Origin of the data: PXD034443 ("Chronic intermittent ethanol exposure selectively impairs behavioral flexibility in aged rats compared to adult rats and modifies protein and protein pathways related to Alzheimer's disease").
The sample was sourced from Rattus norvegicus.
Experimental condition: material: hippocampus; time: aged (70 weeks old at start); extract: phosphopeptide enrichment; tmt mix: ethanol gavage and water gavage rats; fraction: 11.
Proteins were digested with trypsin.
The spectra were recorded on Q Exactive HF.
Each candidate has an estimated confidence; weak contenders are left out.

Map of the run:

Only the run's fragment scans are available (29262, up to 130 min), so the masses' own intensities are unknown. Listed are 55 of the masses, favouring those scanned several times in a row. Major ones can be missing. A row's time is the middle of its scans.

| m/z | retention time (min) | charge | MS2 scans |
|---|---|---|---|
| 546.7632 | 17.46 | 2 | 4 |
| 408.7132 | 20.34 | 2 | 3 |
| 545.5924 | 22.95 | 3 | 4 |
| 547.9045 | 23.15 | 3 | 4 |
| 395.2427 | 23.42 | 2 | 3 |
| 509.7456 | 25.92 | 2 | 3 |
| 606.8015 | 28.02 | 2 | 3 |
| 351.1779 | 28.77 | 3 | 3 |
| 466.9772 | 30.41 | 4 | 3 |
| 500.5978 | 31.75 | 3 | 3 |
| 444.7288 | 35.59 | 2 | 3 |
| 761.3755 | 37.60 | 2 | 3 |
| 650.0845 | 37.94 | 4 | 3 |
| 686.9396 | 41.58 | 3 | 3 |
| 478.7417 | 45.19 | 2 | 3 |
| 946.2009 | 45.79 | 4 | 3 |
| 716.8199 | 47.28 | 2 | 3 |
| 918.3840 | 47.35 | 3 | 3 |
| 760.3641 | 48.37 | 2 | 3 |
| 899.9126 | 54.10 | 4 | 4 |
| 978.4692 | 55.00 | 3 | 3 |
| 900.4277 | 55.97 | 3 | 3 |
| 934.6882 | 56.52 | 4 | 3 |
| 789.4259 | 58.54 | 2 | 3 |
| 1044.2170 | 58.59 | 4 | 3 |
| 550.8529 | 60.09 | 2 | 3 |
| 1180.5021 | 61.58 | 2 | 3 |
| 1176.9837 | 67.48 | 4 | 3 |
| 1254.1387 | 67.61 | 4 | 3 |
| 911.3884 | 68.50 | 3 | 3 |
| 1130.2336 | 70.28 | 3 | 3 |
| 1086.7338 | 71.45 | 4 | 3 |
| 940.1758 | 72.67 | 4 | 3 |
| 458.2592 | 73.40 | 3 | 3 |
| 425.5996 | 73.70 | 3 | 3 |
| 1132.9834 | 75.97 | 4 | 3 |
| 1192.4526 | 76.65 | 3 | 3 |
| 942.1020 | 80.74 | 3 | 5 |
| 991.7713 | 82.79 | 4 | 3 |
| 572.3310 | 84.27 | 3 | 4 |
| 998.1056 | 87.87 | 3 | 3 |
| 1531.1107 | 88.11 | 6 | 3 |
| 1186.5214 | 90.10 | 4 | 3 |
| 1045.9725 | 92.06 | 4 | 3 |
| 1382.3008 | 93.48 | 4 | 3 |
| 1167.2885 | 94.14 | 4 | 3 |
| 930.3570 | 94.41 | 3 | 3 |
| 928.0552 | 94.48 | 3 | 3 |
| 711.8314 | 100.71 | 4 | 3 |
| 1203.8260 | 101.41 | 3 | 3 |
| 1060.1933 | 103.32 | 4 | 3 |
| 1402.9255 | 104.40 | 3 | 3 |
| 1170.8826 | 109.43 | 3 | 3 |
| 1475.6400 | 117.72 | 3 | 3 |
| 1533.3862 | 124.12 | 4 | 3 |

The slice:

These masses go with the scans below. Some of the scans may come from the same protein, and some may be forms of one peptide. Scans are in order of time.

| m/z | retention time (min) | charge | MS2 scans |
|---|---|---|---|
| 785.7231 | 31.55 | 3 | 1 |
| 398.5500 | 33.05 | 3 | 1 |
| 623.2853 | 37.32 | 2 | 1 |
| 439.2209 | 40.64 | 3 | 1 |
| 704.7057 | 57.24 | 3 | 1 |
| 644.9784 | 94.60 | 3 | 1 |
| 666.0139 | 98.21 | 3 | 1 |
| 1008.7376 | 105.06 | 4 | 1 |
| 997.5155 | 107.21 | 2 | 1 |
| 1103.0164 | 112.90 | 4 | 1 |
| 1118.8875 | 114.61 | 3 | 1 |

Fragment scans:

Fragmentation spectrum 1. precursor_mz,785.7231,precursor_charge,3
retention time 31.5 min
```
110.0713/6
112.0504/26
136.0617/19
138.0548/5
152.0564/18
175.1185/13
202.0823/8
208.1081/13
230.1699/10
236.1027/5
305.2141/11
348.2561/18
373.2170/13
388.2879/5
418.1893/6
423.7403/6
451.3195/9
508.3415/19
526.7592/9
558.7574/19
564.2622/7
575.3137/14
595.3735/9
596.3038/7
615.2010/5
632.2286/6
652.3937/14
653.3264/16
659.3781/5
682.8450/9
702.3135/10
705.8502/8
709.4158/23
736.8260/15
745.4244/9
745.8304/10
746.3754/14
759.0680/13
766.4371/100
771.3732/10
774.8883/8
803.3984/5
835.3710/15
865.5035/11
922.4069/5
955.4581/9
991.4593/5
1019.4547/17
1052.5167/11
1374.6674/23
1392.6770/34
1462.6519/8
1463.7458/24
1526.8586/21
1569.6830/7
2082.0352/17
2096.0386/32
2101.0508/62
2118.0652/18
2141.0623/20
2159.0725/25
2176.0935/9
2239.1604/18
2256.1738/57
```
Peak annotations: {"y(1)": 451.3195, "y(2)": 508.3415, "y(3)": 595.3735, "y(4)": 652.3937, "y(5)": 709.4158, "y(6)": 766.4371, "y(7)": 865.5035, "b(11)²⁺": 702.3135, "b(12)²⁺": 745.8304, "b(3)-NH3": 659.3781, "b(4)-H3PO4": 745.4244, "b(4)-H3PO4²⁺": 373.2170, "b(5)-H3PO4²⁺": 423.7403, "b(8)-H2O²⁺": 564.2622, "b(10)-H3PO4²⁺": 596.3038, "b(11)-H3PO4²⁺": 653.3264, "b(12)-H3PO4": 1392.6770, "b(12)-H2O²⁺": 736.8260, "b(13)-H3PO4²⁺": 746.3754, "b(14)-H3PO4²⁺": 774.8883, "b(15)-H3PO4²⁺": 803.3984, "int. GGS": 202.0823, "intact tag": 305.2141}
Best match: (tmtpro)-RTNS(ph)TGGSSGNSVGGGSGK(tmtpro)
Probability correct: 95%

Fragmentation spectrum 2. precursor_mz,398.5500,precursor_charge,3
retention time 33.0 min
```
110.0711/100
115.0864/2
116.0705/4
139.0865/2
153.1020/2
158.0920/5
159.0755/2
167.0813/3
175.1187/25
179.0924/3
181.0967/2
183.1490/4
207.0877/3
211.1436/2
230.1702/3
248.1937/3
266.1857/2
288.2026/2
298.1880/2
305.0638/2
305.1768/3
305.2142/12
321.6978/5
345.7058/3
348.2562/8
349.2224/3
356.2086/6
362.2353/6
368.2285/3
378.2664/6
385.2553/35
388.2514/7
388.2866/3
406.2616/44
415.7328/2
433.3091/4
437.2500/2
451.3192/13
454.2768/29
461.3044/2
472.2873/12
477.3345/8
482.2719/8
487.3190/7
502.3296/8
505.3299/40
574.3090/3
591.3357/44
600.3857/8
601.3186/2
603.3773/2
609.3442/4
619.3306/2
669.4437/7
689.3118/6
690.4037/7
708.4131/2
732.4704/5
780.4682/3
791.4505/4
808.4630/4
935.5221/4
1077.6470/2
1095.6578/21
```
Peak annotations: {"y(1)": 175.1187, "y(2)": 288.2026, "y(3)": 385.2553, "y(5)": 689.3118, "b(1)": 406.2616, "b(2)": 505.3299, "b(3)²⁺": 321.6978, "y(1)-NH3": 158.0920, "y(3)-NH3": 368.2285, "y(4)-H3PO4": 454.2768, "y(5)-H3PO4": 591.3357, "y(6)-H3PO4": 690.4037, "y(6)-H3PO4²⁺": 345.7058, "b(2)-H2O": 487.3190, "b(4)-H3PO4²⁺": 356.2086, "b(5)-H3PO4": 808.4630, "a(1)": 378.2664, "a(2)": 477.3345, "int. PI-CO": 183.1490, "int. PI": 211.1436, "int. HS(ph)": 305.0638, "immonium H": 110.0711, "intact tag": 305.2142}
Best match: (tmtpro)-TVHS(ph)PIR
Probability correct: 99%

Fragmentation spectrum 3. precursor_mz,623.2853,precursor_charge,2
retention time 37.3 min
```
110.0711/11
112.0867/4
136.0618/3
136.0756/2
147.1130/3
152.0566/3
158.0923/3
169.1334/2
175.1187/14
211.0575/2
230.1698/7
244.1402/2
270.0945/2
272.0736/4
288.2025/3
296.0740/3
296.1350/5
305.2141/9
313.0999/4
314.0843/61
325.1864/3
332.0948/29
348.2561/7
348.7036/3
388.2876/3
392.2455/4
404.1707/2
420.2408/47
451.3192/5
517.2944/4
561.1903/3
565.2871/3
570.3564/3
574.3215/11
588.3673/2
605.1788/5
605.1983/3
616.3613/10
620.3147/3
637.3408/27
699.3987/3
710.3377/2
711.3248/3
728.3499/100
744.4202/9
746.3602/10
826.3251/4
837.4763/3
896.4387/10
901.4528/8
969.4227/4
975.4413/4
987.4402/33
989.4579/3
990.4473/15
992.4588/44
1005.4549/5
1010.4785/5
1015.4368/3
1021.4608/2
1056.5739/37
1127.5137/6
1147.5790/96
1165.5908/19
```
Peak annotations: {"y(1)": 175.1187, "y(6)": 826.3251, "b(1)": 420.2408, "b(2)": 517.2944, "b(3)": 616.3613, "b(4)": 744.4202, "y(1)-NH3": 158.0923, "y(2)-H3PO4": 244.1402, "y(3)-H3PO4": 404.1707, "y(6)-H3PO4": 728.3499, "a(1)": 392.2455, "a(3)": 588.3673, "int. PVQ": 325.1864, "immonium R-NH3": 112.0867, "intact tag": 305.2141}
Best match: (tmtpro)-DPVQC(cam)S(ph)R
Probability correct: 99%

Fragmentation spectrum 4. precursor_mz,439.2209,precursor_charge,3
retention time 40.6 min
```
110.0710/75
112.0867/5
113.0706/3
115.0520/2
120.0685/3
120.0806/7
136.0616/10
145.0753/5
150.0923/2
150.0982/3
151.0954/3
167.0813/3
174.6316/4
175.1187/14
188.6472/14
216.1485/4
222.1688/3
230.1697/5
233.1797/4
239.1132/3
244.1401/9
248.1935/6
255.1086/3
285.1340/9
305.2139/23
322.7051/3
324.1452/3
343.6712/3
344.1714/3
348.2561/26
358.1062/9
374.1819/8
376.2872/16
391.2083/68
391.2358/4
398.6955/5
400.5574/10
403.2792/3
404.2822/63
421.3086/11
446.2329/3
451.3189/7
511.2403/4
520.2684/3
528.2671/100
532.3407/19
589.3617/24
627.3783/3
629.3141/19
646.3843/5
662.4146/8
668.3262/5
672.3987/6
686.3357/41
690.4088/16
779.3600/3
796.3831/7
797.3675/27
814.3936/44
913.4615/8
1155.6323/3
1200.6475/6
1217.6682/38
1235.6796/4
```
Peak annotations: {"y(1)": 175.1187, "b(1)": 404.2822, "b(2)": 532.3407, "b(3)": 589.3617, "b(4)": 690.4088, "y(2)-H3PO4": 244.1401, "y(3)-H3PO4": 391.2083, "y(4)-H3PO4": 528.2671, "y(5)-H3PO4": 629.3141, "y(6)-H3PO4": 686.3357, "y(6)-H3PO4²⁺": 343.6712, "y(7)-H3PO4": 814.3936, "b(4)-H2O": 672.3987, "a(1)": 376.2872, "a(4)": 662.4146, "int. TH": 239.1132, "int. HF": 285.1340, "immonium H": 110.0710, "immonium R-NH3": 112.0867, "immonium F": 120.0806, "intact tag": 305.2139}
Best match: (tmtpro)-VQGTHFS(ph)R
Probability correct: 98%

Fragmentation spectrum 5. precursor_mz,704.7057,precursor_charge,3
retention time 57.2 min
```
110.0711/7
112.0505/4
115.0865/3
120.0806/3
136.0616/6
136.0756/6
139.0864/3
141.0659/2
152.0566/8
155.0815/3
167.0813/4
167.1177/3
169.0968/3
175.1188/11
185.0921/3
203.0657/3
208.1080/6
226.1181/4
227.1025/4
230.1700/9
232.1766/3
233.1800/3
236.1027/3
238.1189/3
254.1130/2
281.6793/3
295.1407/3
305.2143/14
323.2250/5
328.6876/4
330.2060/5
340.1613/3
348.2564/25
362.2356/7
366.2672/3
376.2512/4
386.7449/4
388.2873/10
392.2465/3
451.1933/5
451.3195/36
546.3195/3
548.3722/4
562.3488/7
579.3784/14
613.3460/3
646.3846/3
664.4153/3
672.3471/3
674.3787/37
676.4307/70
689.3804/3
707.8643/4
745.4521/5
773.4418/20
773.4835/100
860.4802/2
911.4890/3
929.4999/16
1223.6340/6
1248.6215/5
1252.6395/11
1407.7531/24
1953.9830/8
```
Peak annotations: {"y(1)": 451.3195, "y(2)": 579.3784, "y(3)": 676.4307, "y(4)": 773.4835, "b(1)": 362.2356, "b(3)": 546.3195, "b(4)": 674.3787, "b(5)": 773.4418, "b(6)": 860.4802, "y(2)-NH3": 562.3488, "y(2)-NH3²⁺": 281.6793, "y(3)-NH3²⁺": 330.2060, "b(7)-H3PO4": 929.4999, "a(4)": 646.3846, "a(5)": 745.4521, "int. PS-H2O": 167.0813, "int. PS": 185.0921, "int. QP": 226.1181, "intact tag": 305.2143}
Best match: (tmtpro)-GPSQVSS(ph)PSQPPQK(tmtpro)
Probability correct: 90%
Other possibilities: (tmtpro)-GPSQVSSPS(ph)QPPQK(tmtpro) [5%]
The doubt is over which residue is modified.

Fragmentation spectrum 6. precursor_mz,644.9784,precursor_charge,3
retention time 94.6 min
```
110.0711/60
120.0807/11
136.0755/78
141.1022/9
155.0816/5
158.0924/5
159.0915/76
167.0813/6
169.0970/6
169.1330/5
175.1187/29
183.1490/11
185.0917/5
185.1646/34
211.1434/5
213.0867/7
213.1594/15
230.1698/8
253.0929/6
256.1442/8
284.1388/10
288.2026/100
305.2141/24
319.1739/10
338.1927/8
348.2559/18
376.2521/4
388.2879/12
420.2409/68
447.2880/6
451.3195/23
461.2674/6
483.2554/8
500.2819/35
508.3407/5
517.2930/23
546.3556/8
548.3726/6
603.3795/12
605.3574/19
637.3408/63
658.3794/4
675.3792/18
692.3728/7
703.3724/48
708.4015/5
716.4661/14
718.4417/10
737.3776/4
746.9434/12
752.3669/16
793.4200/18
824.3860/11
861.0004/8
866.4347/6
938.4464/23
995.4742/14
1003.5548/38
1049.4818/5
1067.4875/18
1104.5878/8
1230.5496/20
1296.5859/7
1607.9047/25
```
Peak annotations: {"y(1)": 175.1187, "y(2)": 288.2026, "y(4)": 500.2819, "y(5)": 637.3408, "y(5)²⁺": 319.1739, "y(6)": 752.3669, "y(7)": 938.4464, "y(8)": 1067.4875, "y(9)": 1230.5496, "b(1)": 420.2409, "b(2)": 517.2930, "b(3)": 703.3724, "b(4)": 866.4347, "b(5)": 995.4742, "b(7)": 1296.5859, "y(1)-NH3": 158.0924, "y(4)-NH3": 483.2554, "y(8)-H2O": 1049.4818, "a(3)": 675.3792, "int. PD-CO": 185.0917, "int. PD": 213.0867, "int. DH": 253.0929, "int. PW-CO": 256.1442, "int. PW": 284.1388, "immonium H": 110.0711, "immonium Y": 136.0755, "immonium W": 159.0915, "intact tag": 305.2141}
Best match: (tmtpro)-DPWYEWDHPDLR
Probability correct: 99%

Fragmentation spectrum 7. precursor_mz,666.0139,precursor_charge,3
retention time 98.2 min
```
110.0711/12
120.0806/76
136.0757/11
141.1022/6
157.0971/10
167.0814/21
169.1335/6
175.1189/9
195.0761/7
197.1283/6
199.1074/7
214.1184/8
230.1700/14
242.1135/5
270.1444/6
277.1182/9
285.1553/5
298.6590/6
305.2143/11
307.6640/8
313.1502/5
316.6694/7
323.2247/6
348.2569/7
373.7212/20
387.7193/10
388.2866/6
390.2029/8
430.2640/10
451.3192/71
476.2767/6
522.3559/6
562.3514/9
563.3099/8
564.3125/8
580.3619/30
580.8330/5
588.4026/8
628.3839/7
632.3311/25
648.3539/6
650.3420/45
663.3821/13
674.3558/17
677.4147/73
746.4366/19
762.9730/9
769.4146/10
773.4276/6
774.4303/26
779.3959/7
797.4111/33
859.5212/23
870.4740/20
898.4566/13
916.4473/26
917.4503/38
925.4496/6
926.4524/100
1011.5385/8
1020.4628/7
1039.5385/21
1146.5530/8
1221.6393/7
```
Peak annotations: {"y(1)": 451.3192, "y(2)": 580.3619, "y(3)": 677.4147, "b(2)": 476.2767, "b(3)": 563.3099, "b(4)": 650.3420, "b(5)": 797.4111, "b(6)": 926.4524, "b(7)": 1039.5385, "y(2)-H2O": 562.3514, "y(4)-H3PO4": 746.4366, "y(4)-H3PO4²⁺": 373.7212, "y(5)-H3PO4": 859.5212, "y(5)-H3PO4²⁺": 430.2640, "b(4)-H2O": 632.3311, "b(5)-H2O": 779.3959, "b(9)-H3PO4": 1221.6393, "a(5)": 769.4146, "a(6)": 898.4566, "a(7)": 1011.5385, "int. FE": 277.1182, "int. FEI": 390.2029, "immonium F": 120.0806, "intact tag": 305.2143}
Best match: (tmtpro)-GNSSFEILS(ph)PEK(tmtpro)
Probability correct: 99%

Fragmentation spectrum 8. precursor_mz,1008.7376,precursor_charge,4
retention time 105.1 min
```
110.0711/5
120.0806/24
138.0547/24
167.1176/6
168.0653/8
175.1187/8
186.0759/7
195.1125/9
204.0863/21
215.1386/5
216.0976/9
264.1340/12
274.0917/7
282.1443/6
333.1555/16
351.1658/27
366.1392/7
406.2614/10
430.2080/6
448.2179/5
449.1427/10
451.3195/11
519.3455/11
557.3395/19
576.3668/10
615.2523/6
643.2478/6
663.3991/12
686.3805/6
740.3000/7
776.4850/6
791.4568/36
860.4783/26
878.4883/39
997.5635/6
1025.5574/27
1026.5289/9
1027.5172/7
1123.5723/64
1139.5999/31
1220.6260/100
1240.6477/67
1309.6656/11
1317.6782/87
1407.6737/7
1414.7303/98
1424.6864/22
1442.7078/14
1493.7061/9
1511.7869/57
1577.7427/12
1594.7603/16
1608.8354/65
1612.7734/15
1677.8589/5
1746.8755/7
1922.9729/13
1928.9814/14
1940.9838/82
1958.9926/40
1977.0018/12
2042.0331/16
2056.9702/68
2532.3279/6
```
Peak annotations: {"y(1)": 175.1187, "y(5)": 557.3395, "y(6)": 686.3805, "y(9)": 1026.5289, "y(10)": 1123.5723, "y(11)": 1220.6260, "y(12)": 1317.6782, "y(13)": 1414.7303, "y(14)": 1511.7869, "y(15)": 1608.8354, "y(19)": 2056.9702, "b(1)": 406.2614, "b(2)": 519.3455, "b(3)": 576.3668, "b(4)": 663.3991, "b(5)": 791.4568, "b(6)": 878.4883, "b(7)": 1025.5574, "b(8)": 1139.5999, "b(9)": 1240.6477, "b(11)": 1442.7078, "y(16)-H3PO4": 1677.8589, "y(19)-H3PO4": 1958.9926, "b(6)-H2O": 860.4783, "b(10)-H2O": 1309.6656, "b(11)-H2O": 1424.6864, "b(13)-H2O": 1612.7734, "a(7)": 997.5635, "int. PP-CO": 167.1176, "int. PP": 195.1125, "int. LT": 215.1386, "int. SQ": 216.0976, "int. PPS-H2O": 264.1340, "int. PPS": 282.1443, "int. PPSS(ph)": 449.1427, "int. PPSS(ph)PP": 643.2478, "immonium F": 120.0806}
Best match: (tmtpro)-TLGSQSFNTSDSTMLTPPSS(ph)PPPPPPPNEEPATLR
Probability correct: 85%
Other possibilities: (tmtpro)-TLGSQSFNTSDSTMLTPPS(ph)SPPPPPPPNEEPATLR [5%]
The doubt is over which residue is modified.

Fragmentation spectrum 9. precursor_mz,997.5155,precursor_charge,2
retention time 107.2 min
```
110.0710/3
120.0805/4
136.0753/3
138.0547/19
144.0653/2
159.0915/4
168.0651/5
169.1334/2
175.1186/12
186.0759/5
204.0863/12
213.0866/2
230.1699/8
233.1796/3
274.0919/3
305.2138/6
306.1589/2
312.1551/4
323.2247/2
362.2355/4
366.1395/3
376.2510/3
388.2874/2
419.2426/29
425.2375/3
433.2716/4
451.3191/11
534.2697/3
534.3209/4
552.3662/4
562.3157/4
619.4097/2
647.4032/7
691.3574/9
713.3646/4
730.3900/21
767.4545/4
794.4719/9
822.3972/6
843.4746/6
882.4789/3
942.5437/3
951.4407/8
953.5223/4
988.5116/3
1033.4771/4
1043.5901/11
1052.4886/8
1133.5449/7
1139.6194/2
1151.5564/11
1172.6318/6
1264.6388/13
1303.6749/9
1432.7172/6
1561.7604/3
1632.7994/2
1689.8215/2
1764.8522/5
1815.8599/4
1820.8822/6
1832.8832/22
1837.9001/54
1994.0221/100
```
Peak annotations: {"y(1)": 175.1186, "y(2)": 306.1589, "y(3)": 419.2426, "y(4)": 534.2697, "y(6)": 730.3900, "y(7)": 843.4746, "y(8)": 942.5437, "y(9)": 1043.5901, "y(10)": 1172.6318, "y(11)": 1303.6749, "y(12)": 1432.7172, "y(13)": 1561.7604, "y(14)": 1632.7994, "b(1)": 362.2355, "b(2)": 433.2716, "b(3)": 562.3157, "b(4)": 691.3574, "b(5)": 822.3972, "b(6)": 951.4407, "b(7)": 1052.4886, "b(8)": 1151.5564, "b(9)": 1264.6388, "y(6)-NH3": 713.3646, "b(8)-H2O": 1133.5449, "a(3)": 534.3209, "precursor-H2O²⁺": 988.5116, "precursor": 1994.0221, "int. PVD": 312.1551, "int. IPVD": 425.2375, "intact tag": 305.2138}
Best match: (tmtpro)-GAEEMETVIPVDIMR
Probability correct: 99%

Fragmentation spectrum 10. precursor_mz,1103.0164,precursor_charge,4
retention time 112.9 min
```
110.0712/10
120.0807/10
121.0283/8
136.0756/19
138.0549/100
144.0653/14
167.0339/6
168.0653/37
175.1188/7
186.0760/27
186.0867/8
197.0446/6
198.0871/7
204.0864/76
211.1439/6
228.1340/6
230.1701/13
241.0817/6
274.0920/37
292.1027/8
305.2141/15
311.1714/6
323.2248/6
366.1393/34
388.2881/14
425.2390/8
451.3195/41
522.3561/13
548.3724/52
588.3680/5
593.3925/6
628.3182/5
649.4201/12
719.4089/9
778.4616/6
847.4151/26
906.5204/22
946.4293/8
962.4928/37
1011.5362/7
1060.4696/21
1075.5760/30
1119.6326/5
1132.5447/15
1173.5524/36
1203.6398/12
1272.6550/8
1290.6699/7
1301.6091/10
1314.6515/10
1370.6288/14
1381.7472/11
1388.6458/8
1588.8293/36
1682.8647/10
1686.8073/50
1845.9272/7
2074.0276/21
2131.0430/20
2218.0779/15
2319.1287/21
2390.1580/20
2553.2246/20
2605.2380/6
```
Peak annotations: {"y(1)": 451.3195, "y(2)": 548.3724, "y(3)": 649.4201, "y(4)": 778.4616, "y(6)": 906.5204, "y(8)": 1119.6326, "b(5)": 946.4293, "b(6)": 1060.4696, "b(7)": 1173.5524, "b(8)": 1301.6091, "b(9)": 1388.6458, "b(12)": 1686.8073, "y(13)-H3PO4": 1682.8647, "y(14)-H3PO4": 1845.9272, "y(16)-H3PO4": 2074.0276, "y(17)-H3PO4": 2131.0430, "y(18)-H3PO4": 2218.0779, "y(19)-H3PO4": 2319.1287, "y(20)-H3PO4": 2390.1580, "y(21)-H3PO4": 2553.2246, "b(3)-H3PO4": 588.3680, "b(4)-H3PO4": 719.4089, "b(6)-H3PO4": 962.4928, "b(7)-H3PO4": 1075.5760, "b(8)-H3PO4": 1203.6398, "b(9)-H3PO4": 1290.6699, "b(9)-H2O": 1370.6288, "b(12)-H3PO4": 1588.8293, "int. NA": 186.0867, "int. NI": 228.1340, "immonium H": 110.0712, "immonium Y": 136.0756, "intact tag": 305.2141}
Best match: (tmtpro)-TLS(ph)MENIQSLNAAYATSGPMYLS(ph)DHENVGAETPK(tmtpro) isolated at M+1
Probability correct: 50%
Other possibilities: (tmtpro)-T(ph)LSMENIQSLNAAYATSGPMYLS(ph)DHENVGAETPK(tmtpro) isolated at M+1 [45%]
The doubt is over which residue is modified.

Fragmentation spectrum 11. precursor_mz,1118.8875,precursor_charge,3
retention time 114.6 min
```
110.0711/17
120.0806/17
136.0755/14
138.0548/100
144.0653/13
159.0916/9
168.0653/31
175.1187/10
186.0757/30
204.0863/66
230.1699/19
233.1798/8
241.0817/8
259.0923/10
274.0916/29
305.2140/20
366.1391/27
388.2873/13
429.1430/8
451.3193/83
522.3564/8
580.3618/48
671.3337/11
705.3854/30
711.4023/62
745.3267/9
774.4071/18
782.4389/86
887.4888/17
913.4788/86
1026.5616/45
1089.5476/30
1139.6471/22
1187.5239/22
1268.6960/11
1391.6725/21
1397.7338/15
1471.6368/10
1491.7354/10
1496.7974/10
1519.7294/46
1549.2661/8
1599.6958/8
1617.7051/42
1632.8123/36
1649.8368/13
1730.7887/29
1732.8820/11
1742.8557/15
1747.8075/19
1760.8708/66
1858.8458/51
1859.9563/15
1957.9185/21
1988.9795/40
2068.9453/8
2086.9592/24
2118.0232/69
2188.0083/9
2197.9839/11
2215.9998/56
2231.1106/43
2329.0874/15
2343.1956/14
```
Peak annotations: {"y(1)": 451.3193, "y(2)": 580.3618, "y(3)": 711.4023, "y(4)": 782.4389, "y(5)": 913.4788, "y(6)": 1026.5616, "y(7)": 1139.6471, "y(8)": 1268.6960, "y(9)": 1397.7338, "y(10)": 1496.7974, "b(3)": 705.3854, "b(7)": 1187.5239, "b(10)²⁺": 745.3267, "b(11)": 1617.7051, "b(12)": 1730.7887, "b(13)": 1858.8458, "b(14)": 1957.9185, "b(15)": 2086.9592, "b(16)": 2215.9998, "b(17)": 2329.0874, "b(4)-H3PO4": 774.4071, "b(5)-H3PO4": 887.4888, "b(7)-H3PO4": 1089.5476, "b(10)-H3PO4": 1391.6725, "b(10)-H2O": 1471.6368, "b(11)-H3PO4": 1519.7294, "b(11)-H2O": 1599.6958, "b(12)-H3PO4": 1632.8123, "b(13)-H3PO4": 1760.8708, "b(15)-H3PO4": 1988.9795, "b(15)-H2O": 2068.9453, "b(16)-H3PO4": 2118.0232, "b(16)-H2O": 2197.9839, "b(17)-H3PO4": 2231.1106, "a(16)": 2188.0083, "int. EE-H2O": 241.0817, "int. EE": 259.0923, "intact tag": 305.2140}
Best match: (tmtpro)-REDS(ph)LSDSSQQLQVEELLMAMEK(tmtpro)
Probability correct: 65%
Other possibilities: (tmtpro)-REDSLS(ph)DSSQQLQVEELLMAMEK(tmtpro) [25%]
The doubt is over which residue is modified.

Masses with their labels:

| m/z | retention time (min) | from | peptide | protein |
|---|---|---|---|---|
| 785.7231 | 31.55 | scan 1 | (tmtpro)-RTNS(ph)TGGSSGNSVGGGSGK(tmtpro) | Erc1 |
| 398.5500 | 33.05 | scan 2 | (tmtpro)-TVHS(ph)PIR | Mical3 |
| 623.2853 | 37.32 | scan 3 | (tmtpro)-DPVQC(cam)S(ph)R | Park7 |
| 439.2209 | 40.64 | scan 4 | (tmtpro)-VQGTHFS(ph)R | Mdm1 |
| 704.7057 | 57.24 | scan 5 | (tmtpro)-GPSQVSS(ph)PSQPPQK(tmtpro) (site uncertain) | Mical3 |
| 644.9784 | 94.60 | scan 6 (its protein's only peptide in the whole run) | (tmtpro)-DPWYEWDHPDLR | Ndufb8 (rests on one peptide) |
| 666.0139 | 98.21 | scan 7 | (tmtpro)-GNSSFEILS(ph)PEK(tmtpro) | Mdm1 |
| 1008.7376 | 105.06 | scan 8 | (tmtpro)-TLGSQSFNTSDSTMLTPPSS(ph)PPPPPPPNEEPATLR (site uncertain) | Mical3 |
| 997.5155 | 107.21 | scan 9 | (tmtpro)-GAEEMETVIPVDIMR | Park7 |
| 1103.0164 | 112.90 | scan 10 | (tmtpro)-TLS(ph)MENIQSLNAAYATSGPMYLS(ph)DHENVGAETPK(tmtpro) isolated at M+1 (site uncertain) | Erc1 |
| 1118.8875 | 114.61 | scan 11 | (tmtpro)-REDS(ph)LSDSSQQLQVEELLMAMEK(tmtpro) (site uncertain) | Erc1 |

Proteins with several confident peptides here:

- Scans 1, 10 and 11: 3 peptides of ELKS/Rab6-interacting/CAST family member 1 (Erc1, Q811U3). These scans cover residues 34-86 and 793-815 of its 948 residues.
- Scans 2, 5 and 8: 3 peptides of F-actin monooxygenase (Mical3, A0A8I6A4K7). These scans cover residues 1349-1362, 1418-1424 and 1643-1677 of its 2200 residues.
- Scans 3 and 9: 2 peptides of Parkinson disease protein 7 homolog (Park7, O88767). These scans cover residues 13-27 and 42-48 of its 189 residues.
- Scans 4 and 7: 2 peptides of Nuclear protein MDM1 (Mdm1, Q5PQN4). These scans cover residues 258-269 and 360-367 of its 719 residues.